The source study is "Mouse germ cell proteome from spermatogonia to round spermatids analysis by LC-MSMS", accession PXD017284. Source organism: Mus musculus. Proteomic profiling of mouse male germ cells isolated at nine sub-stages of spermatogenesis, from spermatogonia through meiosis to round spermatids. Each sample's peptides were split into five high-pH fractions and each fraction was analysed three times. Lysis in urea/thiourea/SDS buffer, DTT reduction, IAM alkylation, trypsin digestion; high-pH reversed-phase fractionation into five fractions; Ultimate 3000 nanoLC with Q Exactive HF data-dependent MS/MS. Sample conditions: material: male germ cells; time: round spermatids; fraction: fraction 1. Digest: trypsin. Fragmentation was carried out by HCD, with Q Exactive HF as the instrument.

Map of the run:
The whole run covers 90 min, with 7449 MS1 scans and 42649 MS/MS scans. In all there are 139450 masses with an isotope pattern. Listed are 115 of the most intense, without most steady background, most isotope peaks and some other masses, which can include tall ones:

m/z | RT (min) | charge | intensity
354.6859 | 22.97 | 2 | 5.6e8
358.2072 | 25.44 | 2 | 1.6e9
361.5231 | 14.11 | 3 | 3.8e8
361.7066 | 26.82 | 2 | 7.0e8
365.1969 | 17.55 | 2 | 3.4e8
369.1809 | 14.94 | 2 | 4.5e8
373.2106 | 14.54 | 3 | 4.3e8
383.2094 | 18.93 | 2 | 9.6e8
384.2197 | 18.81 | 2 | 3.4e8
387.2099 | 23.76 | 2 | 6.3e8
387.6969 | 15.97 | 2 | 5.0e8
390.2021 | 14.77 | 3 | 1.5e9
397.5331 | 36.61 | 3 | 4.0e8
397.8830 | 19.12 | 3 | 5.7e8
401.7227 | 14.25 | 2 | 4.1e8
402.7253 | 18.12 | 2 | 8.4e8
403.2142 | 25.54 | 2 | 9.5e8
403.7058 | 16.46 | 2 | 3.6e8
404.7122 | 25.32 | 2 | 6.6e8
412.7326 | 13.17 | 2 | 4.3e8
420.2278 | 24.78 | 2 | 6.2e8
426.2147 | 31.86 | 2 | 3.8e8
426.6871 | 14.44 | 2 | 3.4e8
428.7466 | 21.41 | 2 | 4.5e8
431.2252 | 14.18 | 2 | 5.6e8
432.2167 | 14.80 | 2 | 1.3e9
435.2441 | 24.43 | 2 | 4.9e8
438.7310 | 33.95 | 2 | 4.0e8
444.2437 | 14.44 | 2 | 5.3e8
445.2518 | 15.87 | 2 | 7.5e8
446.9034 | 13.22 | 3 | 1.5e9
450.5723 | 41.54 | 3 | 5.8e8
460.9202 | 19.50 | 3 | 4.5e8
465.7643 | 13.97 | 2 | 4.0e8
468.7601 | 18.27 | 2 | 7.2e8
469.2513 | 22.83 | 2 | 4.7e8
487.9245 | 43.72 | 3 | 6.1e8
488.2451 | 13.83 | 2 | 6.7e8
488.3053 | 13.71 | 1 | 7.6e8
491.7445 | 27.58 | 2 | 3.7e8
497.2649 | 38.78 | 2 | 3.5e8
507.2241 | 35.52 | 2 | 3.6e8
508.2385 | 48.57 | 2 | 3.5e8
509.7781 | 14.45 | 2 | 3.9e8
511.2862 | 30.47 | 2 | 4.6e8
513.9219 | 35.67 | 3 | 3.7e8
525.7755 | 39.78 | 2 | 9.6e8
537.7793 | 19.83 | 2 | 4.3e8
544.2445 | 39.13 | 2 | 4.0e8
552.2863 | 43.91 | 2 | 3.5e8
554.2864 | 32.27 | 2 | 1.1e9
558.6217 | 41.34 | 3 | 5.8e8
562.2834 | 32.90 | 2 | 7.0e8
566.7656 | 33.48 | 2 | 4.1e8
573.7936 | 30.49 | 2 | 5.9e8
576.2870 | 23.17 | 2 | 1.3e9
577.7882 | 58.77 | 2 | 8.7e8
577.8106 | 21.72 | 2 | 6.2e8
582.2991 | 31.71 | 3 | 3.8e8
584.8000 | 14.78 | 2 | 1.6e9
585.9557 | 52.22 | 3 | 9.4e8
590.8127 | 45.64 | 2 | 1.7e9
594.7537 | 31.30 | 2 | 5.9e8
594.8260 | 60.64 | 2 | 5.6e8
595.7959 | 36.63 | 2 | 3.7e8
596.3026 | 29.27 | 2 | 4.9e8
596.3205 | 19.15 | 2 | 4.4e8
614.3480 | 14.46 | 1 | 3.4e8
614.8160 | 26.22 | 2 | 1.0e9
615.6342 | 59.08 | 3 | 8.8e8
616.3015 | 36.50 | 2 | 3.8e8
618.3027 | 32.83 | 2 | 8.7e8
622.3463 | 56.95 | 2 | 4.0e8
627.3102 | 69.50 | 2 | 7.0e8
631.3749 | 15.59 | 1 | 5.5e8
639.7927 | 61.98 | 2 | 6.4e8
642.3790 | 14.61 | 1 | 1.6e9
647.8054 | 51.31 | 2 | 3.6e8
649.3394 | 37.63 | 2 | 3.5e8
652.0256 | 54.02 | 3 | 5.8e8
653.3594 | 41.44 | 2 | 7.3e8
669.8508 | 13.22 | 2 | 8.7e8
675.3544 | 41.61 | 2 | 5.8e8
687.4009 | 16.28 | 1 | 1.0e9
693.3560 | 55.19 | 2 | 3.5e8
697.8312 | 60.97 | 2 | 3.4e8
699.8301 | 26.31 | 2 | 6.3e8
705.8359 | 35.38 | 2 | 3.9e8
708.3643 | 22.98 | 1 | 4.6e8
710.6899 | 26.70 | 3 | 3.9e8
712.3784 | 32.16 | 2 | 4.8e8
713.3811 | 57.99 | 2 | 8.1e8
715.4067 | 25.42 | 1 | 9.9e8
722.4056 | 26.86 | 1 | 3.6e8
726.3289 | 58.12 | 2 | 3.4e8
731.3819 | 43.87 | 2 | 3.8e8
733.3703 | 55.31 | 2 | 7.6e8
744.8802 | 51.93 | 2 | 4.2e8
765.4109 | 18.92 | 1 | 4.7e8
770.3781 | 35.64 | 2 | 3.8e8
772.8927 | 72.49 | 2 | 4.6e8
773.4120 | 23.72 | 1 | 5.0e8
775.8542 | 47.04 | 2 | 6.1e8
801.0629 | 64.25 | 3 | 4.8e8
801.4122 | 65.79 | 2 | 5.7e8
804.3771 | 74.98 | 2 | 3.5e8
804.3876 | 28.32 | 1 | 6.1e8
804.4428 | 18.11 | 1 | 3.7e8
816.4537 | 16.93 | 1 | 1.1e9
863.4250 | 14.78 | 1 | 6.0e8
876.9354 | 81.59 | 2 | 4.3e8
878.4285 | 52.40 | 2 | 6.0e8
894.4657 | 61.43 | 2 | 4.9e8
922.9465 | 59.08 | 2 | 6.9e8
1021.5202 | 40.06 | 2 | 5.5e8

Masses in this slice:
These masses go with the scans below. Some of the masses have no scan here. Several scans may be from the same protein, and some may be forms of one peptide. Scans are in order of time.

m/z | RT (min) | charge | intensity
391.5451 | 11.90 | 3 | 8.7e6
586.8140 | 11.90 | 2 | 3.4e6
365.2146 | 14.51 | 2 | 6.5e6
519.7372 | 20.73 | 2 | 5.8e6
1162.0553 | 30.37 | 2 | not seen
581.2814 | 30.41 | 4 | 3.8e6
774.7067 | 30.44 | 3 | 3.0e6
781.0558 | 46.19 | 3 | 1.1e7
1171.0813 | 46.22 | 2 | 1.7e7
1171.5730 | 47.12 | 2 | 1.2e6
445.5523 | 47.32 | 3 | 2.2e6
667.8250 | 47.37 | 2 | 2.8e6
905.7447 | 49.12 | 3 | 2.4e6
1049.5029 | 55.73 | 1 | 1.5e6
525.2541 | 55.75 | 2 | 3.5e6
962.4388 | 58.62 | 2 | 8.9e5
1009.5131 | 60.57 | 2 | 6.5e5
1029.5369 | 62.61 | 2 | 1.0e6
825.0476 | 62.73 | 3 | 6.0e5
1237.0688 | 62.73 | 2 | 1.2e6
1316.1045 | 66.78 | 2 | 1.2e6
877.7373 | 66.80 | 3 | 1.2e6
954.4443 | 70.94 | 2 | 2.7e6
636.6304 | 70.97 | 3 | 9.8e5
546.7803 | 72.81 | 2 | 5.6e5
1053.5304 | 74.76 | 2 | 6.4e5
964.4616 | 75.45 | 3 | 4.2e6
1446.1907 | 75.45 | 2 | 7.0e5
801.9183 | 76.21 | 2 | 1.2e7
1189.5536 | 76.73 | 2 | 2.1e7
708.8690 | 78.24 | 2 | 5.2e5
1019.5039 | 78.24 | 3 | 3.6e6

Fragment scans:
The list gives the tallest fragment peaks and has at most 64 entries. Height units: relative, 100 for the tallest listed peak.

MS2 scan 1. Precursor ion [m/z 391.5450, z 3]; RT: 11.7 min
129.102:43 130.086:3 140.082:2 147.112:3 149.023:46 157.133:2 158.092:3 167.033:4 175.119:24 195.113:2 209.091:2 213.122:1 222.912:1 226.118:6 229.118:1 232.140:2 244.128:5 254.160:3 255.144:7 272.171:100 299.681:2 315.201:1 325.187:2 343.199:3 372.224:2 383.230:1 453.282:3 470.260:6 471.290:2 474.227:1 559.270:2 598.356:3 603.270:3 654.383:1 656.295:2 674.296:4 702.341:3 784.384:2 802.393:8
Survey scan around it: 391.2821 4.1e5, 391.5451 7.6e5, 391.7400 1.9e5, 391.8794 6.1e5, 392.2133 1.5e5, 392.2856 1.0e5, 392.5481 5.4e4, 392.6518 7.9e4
Peak annotations:
158.092  y(1)-NH3
175.119  y(1)
229.118  int. VE
244.128  int. KD
254.160  y(2)-H2O
255.144  y(2)-NH3
272.171  y(2)
315.201  a(3)
325.187  b(3)-H2O
343.199  b(3)
372.224  int. KDK
453.282  b(4)-H2O
471.290  b(4)
474.227  y(4)
603.270  y(5)
702.341  y(6)
Sequence: VKDKVESDPR
Match confidence: near certain

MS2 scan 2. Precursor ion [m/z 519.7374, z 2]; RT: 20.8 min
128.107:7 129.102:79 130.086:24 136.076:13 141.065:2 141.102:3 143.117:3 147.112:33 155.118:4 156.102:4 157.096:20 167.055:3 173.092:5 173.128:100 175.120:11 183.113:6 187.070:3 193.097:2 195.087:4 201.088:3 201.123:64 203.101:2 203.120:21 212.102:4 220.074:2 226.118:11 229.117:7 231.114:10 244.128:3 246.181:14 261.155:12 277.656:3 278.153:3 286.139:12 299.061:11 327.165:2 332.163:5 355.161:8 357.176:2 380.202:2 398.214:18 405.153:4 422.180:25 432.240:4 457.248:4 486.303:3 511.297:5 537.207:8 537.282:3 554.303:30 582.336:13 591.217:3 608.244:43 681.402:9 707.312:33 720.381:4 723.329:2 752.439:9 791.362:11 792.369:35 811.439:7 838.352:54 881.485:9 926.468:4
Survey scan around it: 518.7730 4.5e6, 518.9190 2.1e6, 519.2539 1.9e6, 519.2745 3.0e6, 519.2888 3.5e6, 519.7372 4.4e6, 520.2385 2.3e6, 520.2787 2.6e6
Peak annotations:
173.128  a(2)
175.120  y(1)
183.113  b(2)-H2O
187.070  int. AD
201.123  b(2)
203.120  int. VM-CO
231.114  int. VM
286.139  int. VAD
332.163  b(3)
405.153  y(3)-NH3
422.180  y(3)
537.207  y(4)
591.217  y(5)-NH3
608.244  y(5)
707.312  y(6)
838.352  y(7)
Sequence: TVMVADC(cam)SR
Match confidence: near certain

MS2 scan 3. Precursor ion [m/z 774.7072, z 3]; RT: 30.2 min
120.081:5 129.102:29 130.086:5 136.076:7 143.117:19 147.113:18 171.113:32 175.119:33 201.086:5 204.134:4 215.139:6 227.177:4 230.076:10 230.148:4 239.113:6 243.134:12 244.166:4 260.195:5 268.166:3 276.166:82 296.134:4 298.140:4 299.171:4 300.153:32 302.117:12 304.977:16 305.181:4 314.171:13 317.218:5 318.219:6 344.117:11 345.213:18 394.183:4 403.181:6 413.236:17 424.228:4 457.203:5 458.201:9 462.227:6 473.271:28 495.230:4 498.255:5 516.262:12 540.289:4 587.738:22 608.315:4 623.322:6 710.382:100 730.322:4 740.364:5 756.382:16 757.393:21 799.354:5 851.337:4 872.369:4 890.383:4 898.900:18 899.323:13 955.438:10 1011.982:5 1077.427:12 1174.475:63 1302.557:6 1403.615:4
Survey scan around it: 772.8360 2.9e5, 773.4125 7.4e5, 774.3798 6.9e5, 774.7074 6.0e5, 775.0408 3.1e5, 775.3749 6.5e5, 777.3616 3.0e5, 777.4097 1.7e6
Peak annotations:
143.117  a(2)
171.113  b(2)
175.119  y(1)
201.086  int. AE
215.139  int. EL-CO
227.177  int. LL
230.076  int. ND
230.148  int. TK
239.113  int. HT
243.134  int. EL
276.166  y(2)
296.134  int. GHT
300.153  b(3)
314.171  int. AEL
394.183  int. AQGH
413.236  b(4)
424.228  int. GHTK
462.227  y(4)
587.738  y(10)++
799.354  y(14)++
851.337  y(7)
890.383  y(16)-NH3++
898.900  y(16)++
955.438  y(17)++
1011.982  y(18)++
1077.427  y(9)
1174.475  y(10)
1302.557  y(11)
1403.615  y(12)
Sequence: VAELLAQGHTKPPEC(cam)NDADTR
Match confidence: near certain

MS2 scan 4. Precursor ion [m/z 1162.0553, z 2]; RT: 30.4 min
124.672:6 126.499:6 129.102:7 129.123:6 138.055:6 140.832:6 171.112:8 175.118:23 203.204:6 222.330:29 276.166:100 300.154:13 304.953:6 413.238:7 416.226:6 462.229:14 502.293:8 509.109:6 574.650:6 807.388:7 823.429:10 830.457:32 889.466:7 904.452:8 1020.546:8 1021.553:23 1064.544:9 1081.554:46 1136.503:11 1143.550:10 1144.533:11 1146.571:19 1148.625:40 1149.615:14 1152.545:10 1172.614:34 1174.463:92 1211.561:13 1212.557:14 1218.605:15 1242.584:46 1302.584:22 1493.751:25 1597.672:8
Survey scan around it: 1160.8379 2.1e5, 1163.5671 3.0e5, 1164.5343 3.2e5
Peak annotations:
171.112  b(2)
175.118  y(1)
276.166  y(2)
300.154  b(3)
413.238  b(4)
462.229  y(4)
1020.546  b(10)
1021.553  b(10) M+1
1148.625  b(11)
1152.545  p-H2O++
1174.463  y(10)
1302.584  y(11)
Sequence: VAELLAQGHTKPPEC(cam)NDADTR with an M+1 precursor
Match confidence: very likely

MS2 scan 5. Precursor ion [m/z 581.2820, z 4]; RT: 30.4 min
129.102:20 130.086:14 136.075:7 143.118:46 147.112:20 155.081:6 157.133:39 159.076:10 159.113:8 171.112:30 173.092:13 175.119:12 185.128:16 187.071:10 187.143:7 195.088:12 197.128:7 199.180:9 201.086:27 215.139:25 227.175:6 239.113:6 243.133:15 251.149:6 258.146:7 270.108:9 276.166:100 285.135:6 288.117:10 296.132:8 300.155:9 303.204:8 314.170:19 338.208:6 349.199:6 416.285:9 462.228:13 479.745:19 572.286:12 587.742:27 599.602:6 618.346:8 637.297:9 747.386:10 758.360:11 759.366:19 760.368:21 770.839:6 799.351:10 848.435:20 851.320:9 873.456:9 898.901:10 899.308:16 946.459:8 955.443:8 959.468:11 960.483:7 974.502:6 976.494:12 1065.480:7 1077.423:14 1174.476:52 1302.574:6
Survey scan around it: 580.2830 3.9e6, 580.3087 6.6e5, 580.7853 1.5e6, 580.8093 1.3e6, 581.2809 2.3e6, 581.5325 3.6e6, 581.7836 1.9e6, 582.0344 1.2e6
Same neutral mass as scan 3, in a different charge state and at about the same time. Shared peaks include that scan's y(4), y(9), y(10), y(10)++, y(11), y(14)++, y(16)++ and y(17)++.
Peak annotations:
143.118  a(2)
157.133  int. LA-CO
159.076  int. DA-CO
171.112  b(2)
173.092  int. AE-CO
175.119  y(1)
185.128  int. LA
187.071  int. DA
195.088  int. GH
199.180  int. LL-CO
201.086  int. AE
215.139  int. EL-CO
227.175  int. LL
239.113  int. HT
243.133  int. EL
270.108  int. ADT-H2O
276.166  y(2)
288.117  int. ADT
300.155  b(3)
314.170  int. AEL
462.228  y(4)
587.742  y(10)++
599.602  y(16)+++
637.297  y(17)+++
770.839  y(13)++
799.351  y(14)++
898.901  y(16)++
955.443  y(17)++
1077.423  y(9)
1174.476  y(10)
1302.574  y(11)
Sequence: VAELLAQGHTKPPEC(cam)NDADTR
Match confidence: near certain

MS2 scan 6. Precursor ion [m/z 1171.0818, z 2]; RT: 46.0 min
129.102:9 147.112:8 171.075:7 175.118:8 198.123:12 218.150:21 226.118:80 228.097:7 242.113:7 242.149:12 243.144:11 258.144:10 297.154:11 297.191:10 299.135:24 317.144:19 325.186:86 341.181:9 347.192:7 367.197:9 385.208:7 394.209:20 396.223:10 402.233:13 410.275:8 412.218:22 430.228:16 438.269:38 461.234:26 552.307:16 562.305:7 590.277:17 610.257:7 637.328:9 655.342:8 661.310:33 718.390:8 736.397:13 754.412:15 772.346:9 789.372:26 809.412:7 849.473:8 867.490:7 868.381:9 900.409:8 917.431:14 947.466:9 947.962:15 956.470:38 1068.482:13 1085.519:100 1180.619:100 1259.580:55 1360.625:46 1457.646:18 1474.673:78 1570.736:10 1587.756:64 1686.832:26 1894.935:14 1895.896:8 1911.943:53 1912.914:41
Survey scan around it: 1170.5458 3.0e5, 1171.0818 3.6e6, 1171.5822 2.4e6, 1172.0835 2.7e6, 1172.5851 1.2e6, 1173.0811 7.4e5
Peak annotations:
129.102  y(1)-H2O
147.112  y(1)
198.123  int. PQ-CO
218.150  y(2)
226.118  int. PQ
258.144  b(3)
297.154  int. APQ
317.144  int. GSTA
325.186  int. PQV
341.181  b(4)-H2O
347.192  y(3)
396.223  int. APQV
402.233  a(5)
412.218  b(5)-H2O
430.228  b(5)
438.269  int. PQVL
461.234  y(4)
590.277  y(5)
637.328  b(7)-H2O
655.342  b(7)
661.310  y(6)
736.397  b(8)-H2O
754.412  b(8)
772.346  y(7)-NH3
789.372  y(7)
849.473  b(9)-H2O
867.490  b(9)
900.409  y(8)-NH3
917.431  y(8)
947.466  y(18)-H2O++
947.962  y(18)-NH3++
956.470  y(18)++
1085.519  y(10)
1259.580  y(12)
1360.625  y(13)
1457.646  y(14)-NH3
1474.673  y(14)
1570.736  y(15)-NH3
1587.756  y(15)
1686.832  y(16)
1911.943  y(18)
Sequence: LGSTAPQVLNTSSPAQQAENEAK
Match confidence: near certain

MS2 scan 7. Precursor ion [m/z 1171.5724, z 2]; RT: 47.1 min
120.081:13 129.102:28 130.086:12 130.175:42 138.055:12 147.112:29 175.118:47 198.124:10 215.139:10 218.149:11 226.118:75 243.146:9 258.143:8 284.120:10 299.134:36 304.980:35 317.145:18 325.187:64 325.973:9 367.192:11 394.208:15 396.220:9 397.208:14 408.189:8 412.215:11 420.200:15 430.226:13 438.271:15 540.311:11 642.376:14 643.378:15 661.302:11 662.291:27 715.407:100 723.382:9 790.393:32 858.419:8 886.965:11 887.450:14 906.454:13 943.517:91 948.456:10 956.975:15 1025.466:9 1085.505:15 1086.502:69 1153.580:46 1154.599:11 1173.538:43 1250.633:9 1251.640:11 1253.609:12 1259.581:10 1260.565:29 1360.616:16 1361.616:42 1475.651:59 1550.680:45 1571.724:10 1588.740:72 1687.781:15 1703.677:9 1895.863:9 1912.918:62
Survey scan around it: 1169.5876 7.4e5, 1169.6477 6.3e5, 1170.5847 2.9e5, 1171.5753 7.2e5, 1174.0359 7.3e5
Against scan 6, this peptide measures about 0.98 Da heavier. Recurring here: that scan's b(3), b(5), y(1) and y(2). Moved by the same mass: scan 6's y(6) to 662.291, y(10) to 1086.502, y(12) to 1260.565, y(13) to 1361.616, y(14) to 1475.651.
Peak annotations:
129.102  y(1)-H2O
130.086  y(1)-NH3
147.112  y(1)
218.149  y(2)
258.143  b(3)
317.145  int. GSTA
325.187  int. PQV
396.220  int. APQV
412.215  b(5)-H2O
430.226  b(5)
438.271  int. PQVL
662.291  y(6)
948.456  y(18)-NH3++
956.975  y(18)++
1086.502  y(10)
1173.538  y(11)
1260.565  y(12)
1361.616  y(13)
1475.651  y(14)
1571.724  y(15)-NH3
1588.740  y(15)
1912.918  y(18)
Sequence: LGSTAPQVLNTSSPAQQAEN(deam)EAK
Match confidence: very likely

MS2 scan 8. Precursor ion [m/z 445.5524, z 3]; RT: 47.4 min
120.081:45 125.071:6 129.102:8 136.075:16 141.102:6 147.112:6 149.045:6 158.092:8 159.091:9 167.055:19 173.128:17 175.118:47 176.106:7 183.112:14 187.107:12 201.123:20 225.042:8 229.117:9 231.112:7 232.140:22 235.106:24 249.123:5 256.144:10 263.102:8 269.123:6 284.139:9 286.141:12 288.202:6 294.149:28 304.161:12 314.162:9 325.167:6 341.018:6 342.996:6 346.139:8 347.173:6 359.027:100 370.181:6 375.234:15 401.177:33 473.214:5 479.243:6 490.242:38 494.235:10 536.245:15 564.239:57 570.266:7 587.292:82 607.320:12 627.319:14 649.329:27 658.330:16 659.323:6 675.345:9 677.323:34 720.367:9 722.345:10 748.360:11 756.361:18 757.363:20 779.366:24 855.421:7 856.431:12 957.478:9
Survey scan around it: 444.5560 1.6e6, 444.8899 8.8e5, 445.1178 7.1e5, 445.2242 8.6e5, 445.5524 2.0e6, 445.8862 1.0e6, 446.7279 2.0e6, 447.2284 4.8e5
Peak annotations:
136.075  imm(Y)
158.092  y(1)-NH3
159.091  imm(W)
175.118  y(1)
269.123  b(2)-NH3
294.149  y(4)++
304.161  y(2)
401.177  b(3)
473.214  y(3)-NH3
490.242  y(3)
536.245  a(4)
564.239  b(4)
570.266  y(4)-NH3
587.292  y(4)
649.329  a(5)
658.330  y(5)
677.323  b(5)
720.367  a(6)
748.360  b(6)
Sequence: ERDYIAPWER
Match confidence: near certain

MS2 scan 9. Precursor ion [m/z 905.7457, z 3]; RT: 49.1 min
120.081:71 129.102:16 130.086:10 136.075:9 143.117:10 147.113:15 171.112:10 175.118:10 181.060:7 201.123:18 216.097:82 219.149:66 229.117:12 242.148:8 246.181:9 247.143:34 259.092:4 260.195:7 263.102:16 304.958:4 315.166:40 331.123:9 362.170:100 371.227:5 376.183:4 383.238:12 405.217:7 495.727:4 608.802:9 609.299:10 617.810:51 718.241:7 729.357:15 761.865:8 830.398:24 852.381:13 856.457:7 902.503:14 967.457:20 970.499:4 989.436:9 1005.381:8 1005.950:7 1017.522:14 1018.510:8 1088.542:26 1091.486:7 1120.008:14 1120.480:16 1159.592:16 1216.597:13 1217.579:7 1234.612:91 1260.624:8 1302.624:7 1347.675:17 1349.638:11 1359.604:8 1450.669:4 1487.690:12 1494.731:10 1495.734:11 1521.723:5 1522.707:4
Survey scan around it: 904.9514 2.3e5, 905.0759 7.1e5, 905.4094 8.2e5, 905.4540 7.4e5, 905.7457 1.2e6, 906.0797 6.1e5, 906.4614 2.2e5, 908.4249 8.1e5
Peak annotations:
120.081  imm(F)
129.102  y(1)-H2O
130.086  y(1)-NH3
143.117  int. LG-CO
147.113  y(1)
171.112  int. LG
201.123  int. DL-CO
219.149  a(2)
229.117  int. DL
246.181  y(2)
247.143  b(2)
259.092  int. EE
263.102  int. FD
331.123  int. GGDT
362.170  b(3)
376.183  int. FDL
383.238  y(3)
608.802  y(12)-H2O++
609.299  y(12)-NH3++
617.810  y(12)++
729.357  y(7)
830.398  y(8)
967.457  y(9)
1091.486  y(21)++
1216.597  y(12)-H2O
1217.579  y(12)-NH3
1234.612  y(12)
1349.638  y(13)
1521.723  y(15)
Sequence: VFDLGGDTEEEATDPGLHTSGSDHVK with an M+2 precursor
Match confidence: near certain

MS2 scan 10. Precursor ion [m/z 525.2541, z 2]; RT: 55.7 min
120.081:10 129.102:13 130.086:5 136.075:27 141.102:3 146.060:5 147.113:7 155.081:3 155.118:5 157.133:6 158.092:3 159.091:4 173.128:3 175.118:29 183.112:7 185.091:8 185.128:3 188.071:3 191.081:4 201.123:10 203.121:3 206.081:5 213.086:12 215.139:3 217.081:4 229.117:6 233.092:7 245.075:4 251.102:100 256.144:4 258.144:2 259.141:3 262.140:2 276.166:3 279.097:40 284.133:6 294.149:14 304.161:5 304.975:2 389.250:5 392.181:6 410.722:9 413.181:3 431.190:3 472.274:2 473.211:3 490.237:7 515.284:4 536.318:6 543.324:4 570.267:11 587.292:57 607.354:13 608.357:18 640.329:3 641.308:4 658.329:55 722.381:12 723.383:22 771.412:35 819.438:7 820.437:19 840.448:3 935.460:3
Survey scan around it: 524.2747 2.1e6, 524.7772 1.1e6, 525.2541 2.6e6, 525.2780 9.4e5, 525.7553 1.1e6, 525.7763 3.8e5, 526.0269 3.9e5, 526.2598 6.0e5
Against scan 8, this peptide measures about 285.14 Da lighter. The peaks in common include scan 8's y(1), y(2), y(3), y(4), y(4)++ and y(5). Moved by the same mass: that scan's b(4) to 279.097 (b(2) here), b(5) to 392.181 (b(3) here).
Peak annotations:
136.075  imm(Y)
157.133  int. IA-CO
158.092  y(1)-NH3
159.091  imm(W)
175.118  y(1)
185.128  int. IA
251.102  a(2)
279.097  b(2)
294.149  y(4)++
304.161  y(2)
392.181  b(3)
413.181  int. PWE
473.211  y(3)-NH3
490.237  y(3)
570.267  y(4)-NH3
587.292  y(4)
641.308  y(5)-NH3
658.329  y(5)
771.412  y(6)
Sequence: DYIAPWER
Match confidence: near certain
Further peaks fit a co-eluting peptide: IDPDAFITR, 2+, precursor 524.27. Ions: b(2) 229.117, y(2) 276.166, y(3) 389.250, y(4) 536.318, y(5) 607.354, y(6) 722.381, y(7) 819.438

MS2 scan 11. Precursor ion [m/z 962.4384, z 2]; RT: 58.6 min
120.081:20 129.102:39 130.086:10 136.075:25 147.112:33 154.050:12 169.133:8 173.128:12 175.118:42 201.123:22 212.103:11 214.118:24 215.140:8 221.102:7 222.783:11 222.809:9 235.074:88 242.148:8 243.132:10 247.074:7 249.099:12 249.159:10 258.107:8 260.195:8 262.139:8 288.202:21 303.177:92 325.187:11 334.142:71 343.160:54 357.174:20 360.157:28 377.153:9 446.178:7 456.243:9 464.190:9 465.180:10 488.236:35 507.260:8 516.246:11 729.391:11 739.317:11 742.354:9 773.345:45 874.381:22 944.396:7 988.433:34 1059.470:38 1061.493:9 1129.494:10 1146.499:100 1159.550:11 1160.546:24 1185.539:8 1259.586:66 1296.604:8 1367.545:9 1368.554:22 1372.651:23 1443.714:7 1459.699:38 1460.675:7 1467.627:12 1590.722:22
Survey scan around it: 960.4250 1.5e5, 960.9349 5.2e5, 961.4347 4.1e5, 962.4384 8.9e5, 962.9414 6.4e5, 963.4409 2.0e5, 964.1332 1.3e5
Peak annotations:
173.128  int. SL-CO
175.118  y(1)
201.123  int. SL
235.074  b(2)
303.177  y(2)
334.142  b(3)
465.180  b(4)
773.345  y(6)
874.381  y(7)
988.433  y(8)
1059.470  y(9)
1146.499  y(10)
1259.586  y(11)
1372.651  y(12)
1459.699  y(13)
1590.722  y(14)
Sequence: SM(ox)VMSLLSANTPEEDQR
Match confidence: near certain

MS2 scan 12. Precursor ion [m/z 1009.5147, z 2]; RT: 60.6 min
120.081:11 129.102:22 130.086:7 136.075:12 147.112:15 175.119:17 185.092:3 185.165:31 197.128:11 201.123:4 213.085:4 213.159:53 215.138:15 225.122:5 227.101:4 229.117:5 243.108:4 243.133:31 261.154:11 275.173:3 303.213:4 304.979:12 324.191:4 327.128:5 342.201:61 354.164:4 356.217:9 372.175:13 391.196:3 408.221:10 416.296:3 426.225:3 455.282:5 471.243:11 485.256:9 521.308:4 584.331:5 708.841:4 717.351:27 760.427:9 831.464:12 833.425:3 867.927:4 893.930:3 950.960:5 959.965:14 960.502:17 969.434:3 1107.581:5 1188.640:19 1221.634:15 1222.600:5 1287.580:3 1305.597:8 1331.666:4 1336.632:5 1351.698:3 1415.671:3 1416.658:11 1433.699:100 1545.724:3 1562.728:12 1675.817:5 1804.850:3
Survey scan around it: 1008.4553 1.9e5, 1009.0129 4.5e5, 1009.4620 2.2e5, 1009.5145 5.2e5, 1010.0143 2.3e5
Peak annotations:
120.081  imm(F)
129.102  y(1)-H2O
130.086  y(1)-NH3
147.112  y(1)
185.092  int. PD-CO
185.165  a(2)
213.085  int. PD
213.159  b(2)
215.138  int. LE-CO
225.122  int. LE-H2O
227.101  int. EP
243.133  int. LE
303.213  y(2)
324.191  b(3)-H2O
327.128  int. PDN
342.201  b(3)
354.164  int. ELE-H2O
356.217  int. LEL
372.175  int. ELE
416.296  y(3)
455.282  b(4)
485.256  int. LELE
584.331  b(5)
708.841  y(12)-NH3++
717.351  y(12)++
760.427  y(6)
831.464  y(7)
893.930  y(15)-H2O++
950.960  y(16)-NH3++
960.502  y(8)
1107.581  y(9)
1221.634  y(10)
1336.632  y(11)
1415.671  y(12)-H2O
1416.658  y(12)-NH3
1433.699  y(12)
1545.724  y(13)-NH3
1562.728  y(13)
1675.817  y(14)
1804.850  y(15)
Sequence: VLELEPDNFEATNELRK with an M+1 precursor
Match confidence: near certain

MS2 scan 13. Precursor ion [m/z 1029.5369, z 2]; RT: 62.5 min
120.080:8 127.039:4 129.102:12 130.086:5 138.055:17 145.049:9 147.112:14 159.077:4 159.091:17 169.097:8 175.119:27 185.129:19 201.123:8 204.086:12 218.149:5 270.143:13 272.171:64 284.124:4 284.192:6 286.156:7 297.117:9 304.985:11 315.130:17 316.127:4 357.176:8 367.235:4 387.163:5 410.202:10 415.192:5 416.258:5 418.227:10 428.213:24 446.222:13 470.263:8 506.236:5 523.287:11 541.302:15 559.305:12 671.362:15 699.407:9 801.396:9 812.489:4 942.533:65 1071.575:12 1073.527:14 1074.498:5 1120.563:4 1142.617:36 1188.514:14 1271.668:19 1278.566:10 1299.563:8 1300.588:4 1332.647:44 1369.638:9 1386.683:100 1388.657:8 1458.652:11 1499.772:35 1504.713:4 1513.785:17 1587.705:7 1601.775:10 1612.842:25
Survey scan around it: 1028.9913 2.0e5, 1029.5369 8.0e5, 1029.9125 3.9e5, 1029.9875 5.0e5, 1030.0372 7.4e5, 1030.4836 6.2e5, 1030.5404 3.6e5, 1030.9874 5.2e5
Peak annotations:
159.077  b(2)
175.119  y(1)
201.123  int. SI
315.130  b(4)-H2O
416.258  y(3)
418.227  a(5)
428.213  b(5)-H2O
446.222  b(5)
541.302  b(6)-H2O
559.305  b(6)
942.533  y(8)
1071.575  y(9)
1142.617  y(10)
1271.668  y(11)
1369.638  y(12)-NH3
1386.683  y(12)
1499.772  y(13)
1612.842  y(14)
Sequence: ASSSILIN(deam)EAEPTTNIQIR
Match confidence: near certain

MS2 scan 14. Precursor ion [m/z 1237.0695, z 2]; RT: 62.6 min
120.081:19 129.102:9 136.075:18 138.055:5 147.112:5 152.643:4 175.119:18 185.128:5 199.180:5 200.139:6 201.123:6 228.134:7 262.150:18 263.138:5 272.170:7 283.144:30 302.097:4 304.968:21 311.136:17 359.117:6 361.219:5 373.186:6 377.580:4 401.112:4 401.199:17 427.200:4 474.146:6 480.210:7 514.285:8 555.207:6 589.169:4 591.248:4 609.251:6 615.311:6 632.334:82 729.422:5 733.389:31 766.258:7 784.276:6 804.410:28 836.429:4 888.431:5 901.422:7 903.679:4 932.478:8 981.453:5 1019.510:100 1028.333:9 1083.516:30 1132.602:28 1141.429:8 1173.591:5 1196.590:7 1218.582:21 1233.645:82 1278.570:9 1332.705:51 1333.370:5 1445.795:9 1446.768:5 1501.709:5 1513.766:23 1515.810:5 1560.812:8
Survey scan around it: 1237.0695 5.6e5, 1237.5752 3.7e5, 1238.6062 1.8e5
Peak annotations:
120.081  imm(F)
136.075  imm(Y)
175.119  y(1)
201.123  int. VT
262.150  y(2)
283.144  a(2)
302.097  int. EDG
311.136  b(2)
359.117  int. EDGG
361.219  y(3)
555.207  b(4)
615.311  y(6)-NH3
632.334  y(6)
733.389  y(7)
766.258  b(7)-H2O
784.276  b(7)
804.410  y(8)
836.429  y(16)-H2O++
932.478  y(9)
1019.510  y(10)
1028.333  b(9)
1132.602  y(11)
1141.429  b(10)
1233.645  y(12)
1332.705  y(13)
1445.795  y(14)
1560.812  y(15)
Sequence: FYEDGGDEDIVTISQATPSSVSR
Match confidence: near certain

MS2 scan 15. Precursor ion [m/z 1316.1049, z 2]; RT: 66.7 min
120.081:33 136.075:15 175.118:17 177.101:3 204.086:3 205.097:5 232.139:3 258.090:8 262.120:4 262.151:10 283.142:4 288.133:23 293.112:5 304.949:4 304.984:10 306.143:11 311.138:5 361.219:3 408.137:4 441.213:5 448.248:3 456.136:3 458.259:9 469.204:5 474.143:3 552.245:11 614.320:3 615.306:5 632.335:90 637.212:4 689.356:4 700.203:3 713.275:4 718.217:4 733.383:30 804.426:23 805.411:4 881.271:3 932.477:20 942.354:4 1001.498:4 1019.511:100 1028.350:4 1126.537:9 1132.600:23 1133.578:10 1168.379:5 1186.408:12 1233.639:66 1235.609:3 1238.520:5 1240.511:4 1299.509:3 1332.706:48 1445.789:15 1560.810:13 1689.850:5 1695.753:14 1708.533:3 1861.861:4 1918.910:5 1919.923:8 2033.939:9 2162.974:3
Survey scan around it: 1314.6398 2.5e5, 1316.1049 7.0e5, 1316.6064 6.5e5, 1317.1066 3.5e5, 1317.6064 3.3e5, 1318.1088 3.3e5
Relative to scan 14, this peptide measures about 158.07 Da heavier. Recurring here: that scan's y(8), y(9), y(10), y(11), y(12), y(13), y(14) and y(15). Moved by the same mass: that scan's b(2) to 469.204 (b(4) here), b(4) to 713.275 (b(6) here), b(7) to 942.354 (b(9) here), b(9) to 1186.408 (b(11) here), b(10) to 1299.509 (b(12) here).
Peak annotations:
120.081  imm(F)
136.075  imm(Y)
175.118  y(1)
262.151  y(2)
283.142  int. FY-CO
288.133  b(3)-H2O
293.112  int. YE
306.143  b(3)
311.138  int. FY
361.219  y(3)
408.137  int. YED
441.213  a(4)
448.248  y(4)
469.204  b(4)
614.320  y(6)-H2O
615.306  y(6)-NH3
632.335  y(6)
713.275  b(6)
733.383  y(7)
804.426  y(8)
932.477  y(9)
942.354  b(9)
1001.498  y(10)-H2O
1019.511  y(10)
1132.600  y(11)
1186.408  b(11)
1233.639  y(12)
1299.509  b(12)
1332.706  y(13)
1445.789  y(14)
1560.810  y(15)
1689.850  y(16)
1918.910  y(19)
1919.923  y(19) M+1
2033.939  y(20)
2162.974  y(21)
Sequence: ASFYEDGGDEDIVTISQATPSSVSR
Match confidence: near certain

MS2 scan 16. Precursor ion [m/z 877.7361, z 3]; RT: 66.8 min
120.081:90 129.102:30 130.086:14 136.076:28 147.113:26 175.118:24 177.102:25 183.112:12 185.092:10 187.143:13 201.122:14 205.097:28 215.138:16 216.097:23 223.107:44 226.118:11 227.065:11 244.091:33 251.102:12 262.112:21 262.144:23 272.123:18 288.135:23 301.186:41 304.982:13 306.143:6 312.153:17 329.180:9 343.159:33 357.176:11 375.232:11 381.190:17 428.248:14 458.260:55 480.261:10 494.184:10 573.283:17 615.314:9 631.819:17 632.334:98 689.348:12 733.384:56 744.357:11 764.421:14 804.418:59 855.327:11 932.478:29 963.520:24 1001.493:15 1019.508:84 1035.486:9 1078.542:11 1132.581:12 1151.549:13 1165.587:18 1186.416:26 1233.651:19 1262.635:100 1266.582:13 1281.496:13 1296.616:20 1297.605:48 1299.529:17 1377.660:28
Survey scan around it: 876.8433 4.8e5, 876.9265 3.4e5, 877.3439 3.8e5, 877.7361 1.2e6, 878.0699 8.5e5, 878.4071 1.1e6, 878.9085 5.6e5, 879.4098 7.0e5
Same neutral mass as scan 15, in a different charge state and at about the same time. The peaks in common include that scan's y(1), y(6), y(7), y(8), y(9), y(10), y(11) and y(12).
Peak annotations:
120.081  imm(F)
136.076  imm(Y)
175.118  y(1)
272.123  int. PSS
288.135  b(3)-H2O
306.143  b(3)
329.180  int. ISQ
357.176  int. ATPS
615.314  y(6)-NH3
632.334  y(6)
733.384  y(7)
804.418  y(8)
932.478  y(9)
1001.493  y(10)-H2O
1019.508  y(10)
1132.581  y(11)
1186.416  b(11)
1233.651  y(12)
1281.496  b(12)-H2O
Sequence: ASFYEDGGDEDIVTISQATPSSVSR
Match confidence: very likely

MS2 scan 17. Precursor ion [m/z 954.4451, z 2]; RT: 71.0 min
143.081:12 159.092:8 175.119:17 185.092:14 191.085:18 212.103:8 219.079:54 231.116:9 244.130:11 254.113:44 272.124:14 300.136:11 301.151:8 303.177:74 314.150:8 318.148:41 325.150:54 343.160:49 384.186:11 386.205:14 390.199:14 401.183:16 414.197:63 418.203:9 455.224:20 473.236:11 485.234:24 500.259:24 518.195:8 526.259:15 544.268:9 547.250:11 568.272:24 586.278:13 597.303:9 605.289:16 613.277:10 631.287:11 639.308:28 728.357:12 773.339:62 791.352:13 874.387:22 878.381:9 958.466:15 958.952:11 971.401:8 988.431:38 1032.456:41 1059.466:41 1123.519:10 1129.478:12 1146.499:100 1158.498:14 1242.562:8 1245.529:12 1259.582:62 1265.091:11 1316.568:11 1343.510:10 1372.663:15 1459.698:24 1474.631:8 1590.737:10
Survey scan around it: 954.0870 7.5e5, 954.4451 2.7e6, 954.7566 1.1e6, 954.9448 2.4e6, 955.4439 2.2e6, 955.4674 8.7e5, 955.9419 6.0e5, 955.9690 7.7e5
Relative to scan 11, the neutral mass is about 15.99 Da lighter. Shared peaks include scan 11's y(7), y(8), y(9), y(10), y(11), y(12), y(13) and y(14). Shifted by that mass: scan 11's b(3) to 318.148.
Peak annotations:
175.119  y(1)
191.085  a(2)
219.079  b(2)
231.116  int. MV
300.136  b(3)-H2O
303.177  y(2)
318.148  b(3)
384.186  int. ANTP
386.205  int. LSAN
418.203  y(3)
547.250  y(4)
631.287  b(6)-H2O
773.339  y(6)
874.387  y(7)
971.401  y(8)-NH3
988.431  y(8)
1059.466  y(9)
1129.478  y(10)-NH3
1146.499  y(10)
1242.562  y(11)-NH3
1259.582  y(11)
1372.663  y(12)
1459.698  y(13)
1590.737  y(14)
Sequence: SMVMSLLSANTPEEDQR
Match confidence: near certain

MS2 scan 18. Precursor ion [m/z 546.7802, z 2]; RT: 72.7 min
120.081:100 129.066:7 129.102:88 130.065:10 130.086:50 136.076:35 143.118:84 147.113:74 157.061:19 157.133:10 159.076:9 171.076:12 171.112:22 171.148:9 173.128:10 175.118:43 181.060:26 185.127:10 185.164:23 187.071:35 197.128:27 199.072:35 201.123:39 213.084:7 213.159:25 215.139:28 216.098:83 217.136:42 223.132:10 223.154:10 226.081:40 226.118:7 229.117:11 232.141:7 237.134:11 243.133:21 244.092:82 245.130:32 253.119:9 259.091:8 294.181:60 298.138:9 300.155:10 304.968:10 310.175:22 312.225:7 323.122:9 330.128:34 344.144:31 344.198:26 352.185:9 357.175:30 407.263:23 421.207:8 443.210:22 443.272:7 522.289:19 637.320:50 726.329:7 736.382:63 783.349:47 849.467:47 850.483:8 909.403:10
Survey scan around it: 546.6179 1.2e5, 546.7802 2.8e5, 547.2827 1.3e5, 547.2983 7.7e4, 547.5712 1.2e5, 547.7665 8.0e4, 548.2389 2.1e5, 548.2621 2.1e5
Peak annotations:
120.081  imm(F)
129.102  y(1)-H2O
130.086  y(1)-NH3
147.113  y(1)
185.164  int. LV-CO
201.123  int. DL-CO
213.159  int. LV
215.139  int. EL-CO
216.098  a(2)
226.081  b(2)-H2O
229.117  int. DL
243.133  int. EL
244.092  b(2)
294.181  y(2)
330.128  int. VDD
344.144  int. DDL
357.175  b(3)
407.263  y(3)
443.210  int. LVDD
522.289  y(4)
637.320  y(5)
736.382  y(6)
849.467  y(7)
Sequence: NELVDDLFK
Match confidence: near certain

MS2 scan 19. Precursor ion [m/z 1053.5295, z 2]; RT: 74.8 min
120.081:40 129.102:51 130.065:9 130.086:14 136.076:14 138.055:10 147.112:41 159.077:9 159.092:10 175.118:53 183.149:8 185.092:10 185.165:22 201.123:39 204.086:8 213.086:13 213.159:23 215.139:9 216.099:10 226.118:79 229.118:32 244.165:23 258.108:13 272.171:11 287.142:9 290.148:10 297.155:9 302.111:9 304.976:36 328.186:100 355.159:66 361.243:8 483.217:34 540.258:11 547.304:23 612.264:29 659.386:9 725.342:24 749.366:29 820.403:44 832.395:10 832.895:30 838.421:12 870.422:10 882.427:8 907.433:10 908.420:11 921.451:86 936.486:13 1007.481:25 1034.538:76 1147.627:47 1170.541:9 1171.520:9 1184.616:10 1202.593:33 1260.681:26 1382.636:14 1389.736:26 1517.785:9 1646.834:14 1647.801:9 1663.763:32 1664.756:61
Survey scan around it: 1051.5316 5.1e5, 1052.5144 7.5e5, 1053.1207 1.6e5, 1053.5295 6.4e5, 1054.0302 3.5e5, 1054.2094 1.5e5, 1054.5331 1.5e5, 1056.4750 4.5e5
Peak annotations:
120.081  imm(F)
129.102  y(1)-H2O
130.086  y(1)-NH3
147.112  y(1)
355.159  int. PQE
361.243  y(3)
483.217  int. PQEQ
547.304  y(5)
612.264  int. PQEQE
725.342  int. PQEQEL
749.366  y(7)
820.403  y(8)
921.451  y(9)
936.486  y(17)++
1034.538  y(10)
1147.627  y(11)
1260.681  y(12)
1389.736  y(13)
1517.785  y(14)
1646.834  y(15)
Sequence: FSPQEQELLLTASDDATIK
Match confidence: near certain

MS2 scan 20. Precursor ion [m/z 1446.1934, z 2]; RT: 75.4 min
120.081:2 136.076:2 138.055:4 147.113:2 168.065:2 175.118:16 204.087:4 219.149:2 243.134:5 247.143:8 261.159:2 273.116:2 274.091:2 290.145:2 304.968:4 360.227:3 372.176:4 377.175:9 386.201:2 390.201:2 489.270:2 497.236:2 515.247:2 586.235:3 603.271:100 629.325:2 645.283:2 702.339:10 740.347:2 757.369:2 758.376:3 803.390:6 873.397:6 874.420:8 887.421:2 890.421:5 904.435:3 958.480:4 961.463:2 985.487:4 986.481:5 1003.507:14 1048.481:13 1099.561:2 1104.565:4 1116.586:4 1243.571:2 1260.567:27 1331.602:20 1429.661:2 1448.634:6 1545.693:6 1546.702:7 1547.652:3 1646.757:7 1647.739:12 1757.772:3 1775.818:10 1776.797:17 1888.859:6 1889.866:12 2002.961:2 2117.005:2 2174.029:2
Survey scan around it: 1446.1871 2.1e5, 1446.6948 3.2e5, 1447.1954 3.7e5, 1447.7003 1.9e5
Peak annotations:
120.081  imm(F)
175.118  y(1)
219.149  a(2)
243.134  int. IE
247.143  b(2)
261.159  int. FI
273.116  y(2)-NH3
290.145  y(2)
360.227  b(3)
372.176  int. IEE
377.175  y(3)
386.201  int. TGNL
390.201  int. FIE
489.270  b(4)
603.271  y(5)
702.339  y(6)
758.376  b(7)-H2O
803.390  y(7)
873.397  b(8)-NH3
874.420  y(8)
890.421  b(8)
961.463  y(9)
985.487  b(9)-H2O
986.481  b(9)-NH3
1003.507  b(9)
1048.481  y(10)
1099.561  b(10)-NH3
1116.586  b(10)
1260.567  y(12)
1331.602  y(13)
1545.693  y(15)
1546.702  y(15) M+1
1646.757  y(16)
1757.772  y(17)-H2O
1888.859  y(18)
1889.866  y(18) M+1
Sequence: VFIEETGNLIETVDAPDSSATVPESDR
Match confidence: near certain

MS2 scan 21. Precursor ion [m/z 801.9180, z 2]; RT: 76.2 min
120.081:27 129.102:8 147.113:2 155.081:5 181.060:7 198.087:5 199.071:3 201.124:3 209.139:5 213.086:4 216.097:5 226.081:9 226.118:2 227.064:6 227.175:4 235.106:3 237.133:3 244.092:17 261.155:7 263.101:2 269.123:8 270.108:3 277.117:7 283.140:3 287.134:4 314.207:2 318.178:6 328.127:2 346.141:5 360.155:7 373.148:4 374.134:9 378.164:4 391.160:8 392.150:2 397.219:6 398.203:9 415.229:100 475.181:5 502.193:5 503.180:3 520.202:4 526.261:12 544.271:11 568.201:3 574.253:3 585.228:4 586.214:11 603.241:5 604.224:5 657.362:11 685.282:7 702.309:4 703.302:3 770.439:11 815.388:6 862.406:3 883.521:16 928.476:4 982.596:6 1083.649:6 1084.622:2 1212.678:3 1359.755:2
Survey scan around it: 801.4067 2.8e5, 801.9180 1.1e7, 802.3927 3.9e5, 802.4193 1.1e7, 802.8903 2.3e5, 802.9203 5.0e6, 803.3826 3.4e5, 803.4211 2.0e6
Peak annotations:
120.081  imm(F)
129.102  y(1)-H2O
147.113  y(1)
155.081  int. PG
201.124  int. TV
216.097  a(2)
226.081  b(2)-H2O
227.064  b(2)-NH3
227.175  int. LL
235.106  int. DF-CO
244.092  b(2)
261.155  y(2)
263.101  int. DF
269.123  int. PGN
277.117  int. FE
314.207  int. TVL
318.178  y(3)
360.155  int. FET-H2O
373.148  b(3)-H2O
374.134  b(3)-NH3
378.164  int. FET
391.160  b(3)
397.219  y(4)-H2O
398.203  y(4)-NH3
415.229  y(4)
502.193  b(4)-H2O
503.180  b(4)-NH3
520.202  b(4)
526.261  y(5)-H2O
544.271  y(5)
603.241  b(5)-H2O
604.224  b(5)-NH3
657.362  y(6)
702.309  b(6)-H2O
770.439  y(7)
815.388  b(7)-H2O
883.521  y(8)
928.476  b(8)-H2O
982.596  y(9)
1083.649  y(10)
1212.678  y(11)
1359.755  y(12)
Sequence: QDFETVLLLEPGNK
Match confidence: near certain

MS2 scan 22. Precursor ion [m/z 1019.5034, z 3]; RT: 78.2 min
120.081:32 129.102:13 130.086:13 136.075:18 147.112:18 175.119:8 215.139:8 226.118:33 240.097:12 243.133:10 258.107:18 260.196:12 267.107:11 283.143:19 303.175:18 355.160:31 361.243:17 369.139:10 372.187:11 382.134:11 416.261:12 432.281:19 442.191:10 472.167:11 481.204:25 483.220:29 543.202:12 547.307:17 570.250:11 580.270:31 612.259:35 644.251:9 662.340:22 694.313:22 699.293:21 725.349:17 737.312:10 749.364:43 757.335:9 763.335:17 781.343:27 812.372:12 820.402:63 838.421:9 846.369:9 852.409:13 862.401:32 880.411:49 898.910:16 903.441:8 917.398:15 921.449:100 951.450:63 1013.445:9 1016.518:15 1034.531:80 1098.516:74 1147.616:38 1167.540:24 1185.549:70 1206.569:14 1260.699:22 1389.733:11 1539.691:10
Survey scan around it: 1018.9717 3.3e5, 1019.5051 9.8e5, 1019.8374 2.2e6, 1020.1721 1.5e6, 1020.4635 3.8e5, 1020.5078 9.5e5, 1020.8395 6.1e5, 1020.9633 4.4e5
Relative to scan 19, the neutral mass is about 950.44 Da heavier. Shared peaks include that scan's y(5), y(7), y(8), y(9), y(10), y(11), y(12) and y(13).
Peak annotations:
120.081  imm(F)
129.102  y(1)-H2O
130.086  y(1)-NH3
147.112  y(1)
215.139  int. LT
226.118  int. PQ
240.097  int. QE-H2O
243.133  int. EL
258.107  int. QE
260.196  y(2)
267.107  b(2)
355.160  int. PQE
361.243  y(3)
372.187  int. NSVA
382.134  b(3)
432.281  y(4)
442.191  int. SPQE
481.204  b(4)
483.220  int. PQEQ
547.307  y(5)
580.270  b(5)
612.259  int. PQEQE
662.340  y(6)
694.313  b(6)
725.349  int. PQEQEL
749.364  y(7)
763.335  b(7)-H2O
781.343  b(7)
820.402  y(8)
862.401  b(8)-H2O
880.411  b(8)
898.910  b(16)++
903.441  y(9)-H2O
921.449  y(9)
951.450  b(9)
1016.518  y(10)-H2O
1034.531  y(10)
1098.516  b(10)
1147.616  y(11)
1167.540  b(11)-H2O
1185.549  b(11)
1260.699  y(12)
1389.733  y(13)
1539.691  b(14)
Sequence: HEDVVNSVAFSPQEQELLLTASDDATIK
Match confidence: near certain

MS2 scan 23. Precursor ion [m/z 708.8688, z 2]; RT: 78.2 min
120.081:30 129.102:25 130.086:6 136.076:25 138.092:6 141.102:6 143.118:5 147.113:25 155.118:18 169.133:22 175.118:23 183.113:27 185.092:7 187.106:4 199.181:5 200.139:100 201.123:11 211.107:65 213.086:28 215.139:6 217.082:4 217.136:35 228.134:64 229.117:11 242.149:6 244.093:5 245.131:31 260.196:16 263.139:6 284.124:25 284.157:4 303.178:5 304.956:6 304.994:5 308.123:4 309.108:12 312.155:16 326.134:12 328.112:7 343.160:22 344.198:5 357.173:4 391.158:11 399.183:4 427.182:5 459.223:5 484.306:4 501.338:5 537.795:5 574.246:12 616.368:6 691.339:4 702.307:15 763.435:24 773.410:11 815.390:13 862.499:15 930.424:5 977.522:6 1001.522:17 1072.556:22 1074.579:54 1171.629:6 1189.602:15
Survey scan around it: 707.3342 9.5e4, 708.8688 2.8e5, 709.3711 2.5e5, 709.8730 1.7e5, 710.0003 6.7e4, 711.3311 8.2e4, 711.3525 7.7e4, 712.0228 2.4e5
Peak annotations:
120.081  imm(F)
129.102  y(1)-H2O
130.086  y(1)-NH3
147.113  y(1)
185.092  int. DP-CO
200.139  a(2)
201.123  int. LD-CO
211.107  b(2)-NH3
213.086  int. DP
228.134  b(2)
229.117  int. LD
242.149  int. QI
244.093  int. N(deam)Q
260.196  y(2)
312.155  int. PDV
326.134  b(3)-NH3
328.112  int. DPD
343.160  b(3)
357.173  int. N(deam)QI
391.158  int. FN(deam)Q
427.182  int. DPDV
459.223  int. PDVF
484.306  y(4)-NH3
501.338  y(4)
537.795  y(9)++
574.246  int. PDVFN(deam)
616.368  y(5)
702.307  int. PDVFN(deam)Q
763.435  y(6)
862.499  y(7)
977.522  y(8)
1074.579  y(9)
1189.602  y(10)
Sequence: NLDPDVFN(deam)QIIK
Match confidence: near certain

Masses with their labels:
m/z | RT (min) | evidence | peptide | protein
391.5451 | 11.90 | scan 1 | VKDKVESDPR | Tcerg1
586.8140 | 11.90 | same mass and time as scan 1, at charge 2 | VKDKVESDPR | Tcerg1
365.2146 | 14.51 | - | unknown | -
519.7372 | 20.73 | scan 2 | TVMVADC(cam)SR | Fbxw5
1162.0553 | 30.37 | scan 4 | VAELLAQGHTKPPEC(cam)NDADTR with an M+1 precursor | Fbxw5
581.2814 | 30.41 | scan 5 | VAELLAQGHTKPPEC(cam)NDADTR | Fbxw5
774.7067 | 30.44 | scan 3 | VAELLAQGHTKPPEC(cam)NDADTR | Fbxw5
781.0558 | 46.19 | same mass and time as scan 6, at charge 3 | LGSTAPQVLNTSSPAQQAENEAK | Nsfl1c
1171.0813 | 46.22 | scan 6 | LGSTAPQVLNTSSPAQQAENEAK | Nsfl1c
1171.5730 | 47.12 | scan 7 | LGSTAPQVLNTSSPAQQAEN(deam)EAK | Nsfl1c
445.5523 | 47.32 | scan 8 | ERDYIAPWER | Smg9
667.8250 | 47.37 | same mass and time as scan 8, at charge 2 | ERDYIAPWER | Smg9
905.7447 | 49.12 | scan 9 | VFDLGGDTEEEATDPGLHTSGSDHVK with an M+2 precursor | Fbxw5
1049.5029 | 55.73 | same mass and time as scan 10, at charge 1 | DYIAPWER | Smg9
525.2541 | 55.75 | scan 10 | DYIAPWER | Smg9
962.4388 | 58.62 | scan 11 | SM(ox)VMSLLSANTPEEDQR | Smg9
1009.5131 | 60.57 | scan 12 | VLELEPDNFEATNELRK with an M+1 precursor | Rpap3
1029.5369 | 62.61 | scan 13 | ASSSILIN(deam)EAEPTTNIQIR | Nsfl1c
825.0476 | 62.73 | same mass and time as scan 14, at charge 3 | FYEDGGDEDIVTISQATPSSVSR | Nsfl1c
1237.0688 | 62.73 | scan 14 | FYEDGGDEDIVTISQATPSSVSR | Nsfl1c
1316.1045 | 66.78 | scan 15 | ASFYEDGGDEDIVTISQATPSSVSR | Nsfl1c
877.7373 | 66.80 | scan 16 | ASFYEDGGDEDIVTISQATPSSVSR | Nsfl1c
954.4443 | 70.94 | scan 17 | SMVMSLLSANTPEEDQR | Smg9
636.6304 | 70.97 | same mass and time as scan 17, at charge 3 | SMVMSLLSANTPEEDQR | Smg9
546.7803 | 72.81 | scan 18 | NELVDDLFK | Nsfl1c
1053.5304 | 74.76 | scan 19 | FSPQEQELLLTASDDATIK | Fbxw5
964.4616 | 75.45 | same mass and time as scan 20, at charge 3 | VFIEETGNLIETVDAPDSSATVPESDR | Rpap3
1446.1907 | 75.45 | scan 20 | VFIEETGNLIETVDAPDSSATVPESDR | Rpap3
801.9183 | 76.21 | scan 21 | QDFETVLLLEPGNK | Rpap3
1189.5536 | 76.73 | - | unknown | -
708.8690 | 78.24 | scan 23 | NLDPDVFN(deam)QIIK | Rpap3
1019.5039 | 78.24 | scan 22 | HEDVVNSVAFSPQEQELLLTASDDATIK | Fbxw5

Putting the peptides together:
- Scans 2, 3, 4, 5, 9, 19 and 22: 5 peptides of F-box/WD repeat-containing protein 5 (Fbxw5, Q9QXW2). These scans cover residues 251-259, 279-304, 330-350 and 512-539 of its 573 residues.
- Scans 6, 7, 13, 14, 15, 16 and 18: 5 peptides of NSFL1 cofactor p47 (Nsfl1c, Q9CZ44). These scans cover residues 39-63, 116-124 and 260-301 of its 370 residues.
- Scans 8, 10, 11 and 17: 3 peptides of Nonsense-mediated mRNA decay factor SMG9 (Smg9, Q9DB90). These scans cover residues 38-47 and 218-234 of its 520 residues.
- Scans 12, 20, 21 and 23: 4 peptides of RNA polymerase II-associated protein 3 (Rpap3, Q9D706). These scans cover residues 228-244, 373-386, 436-462 and 580-591 of its 660 residues.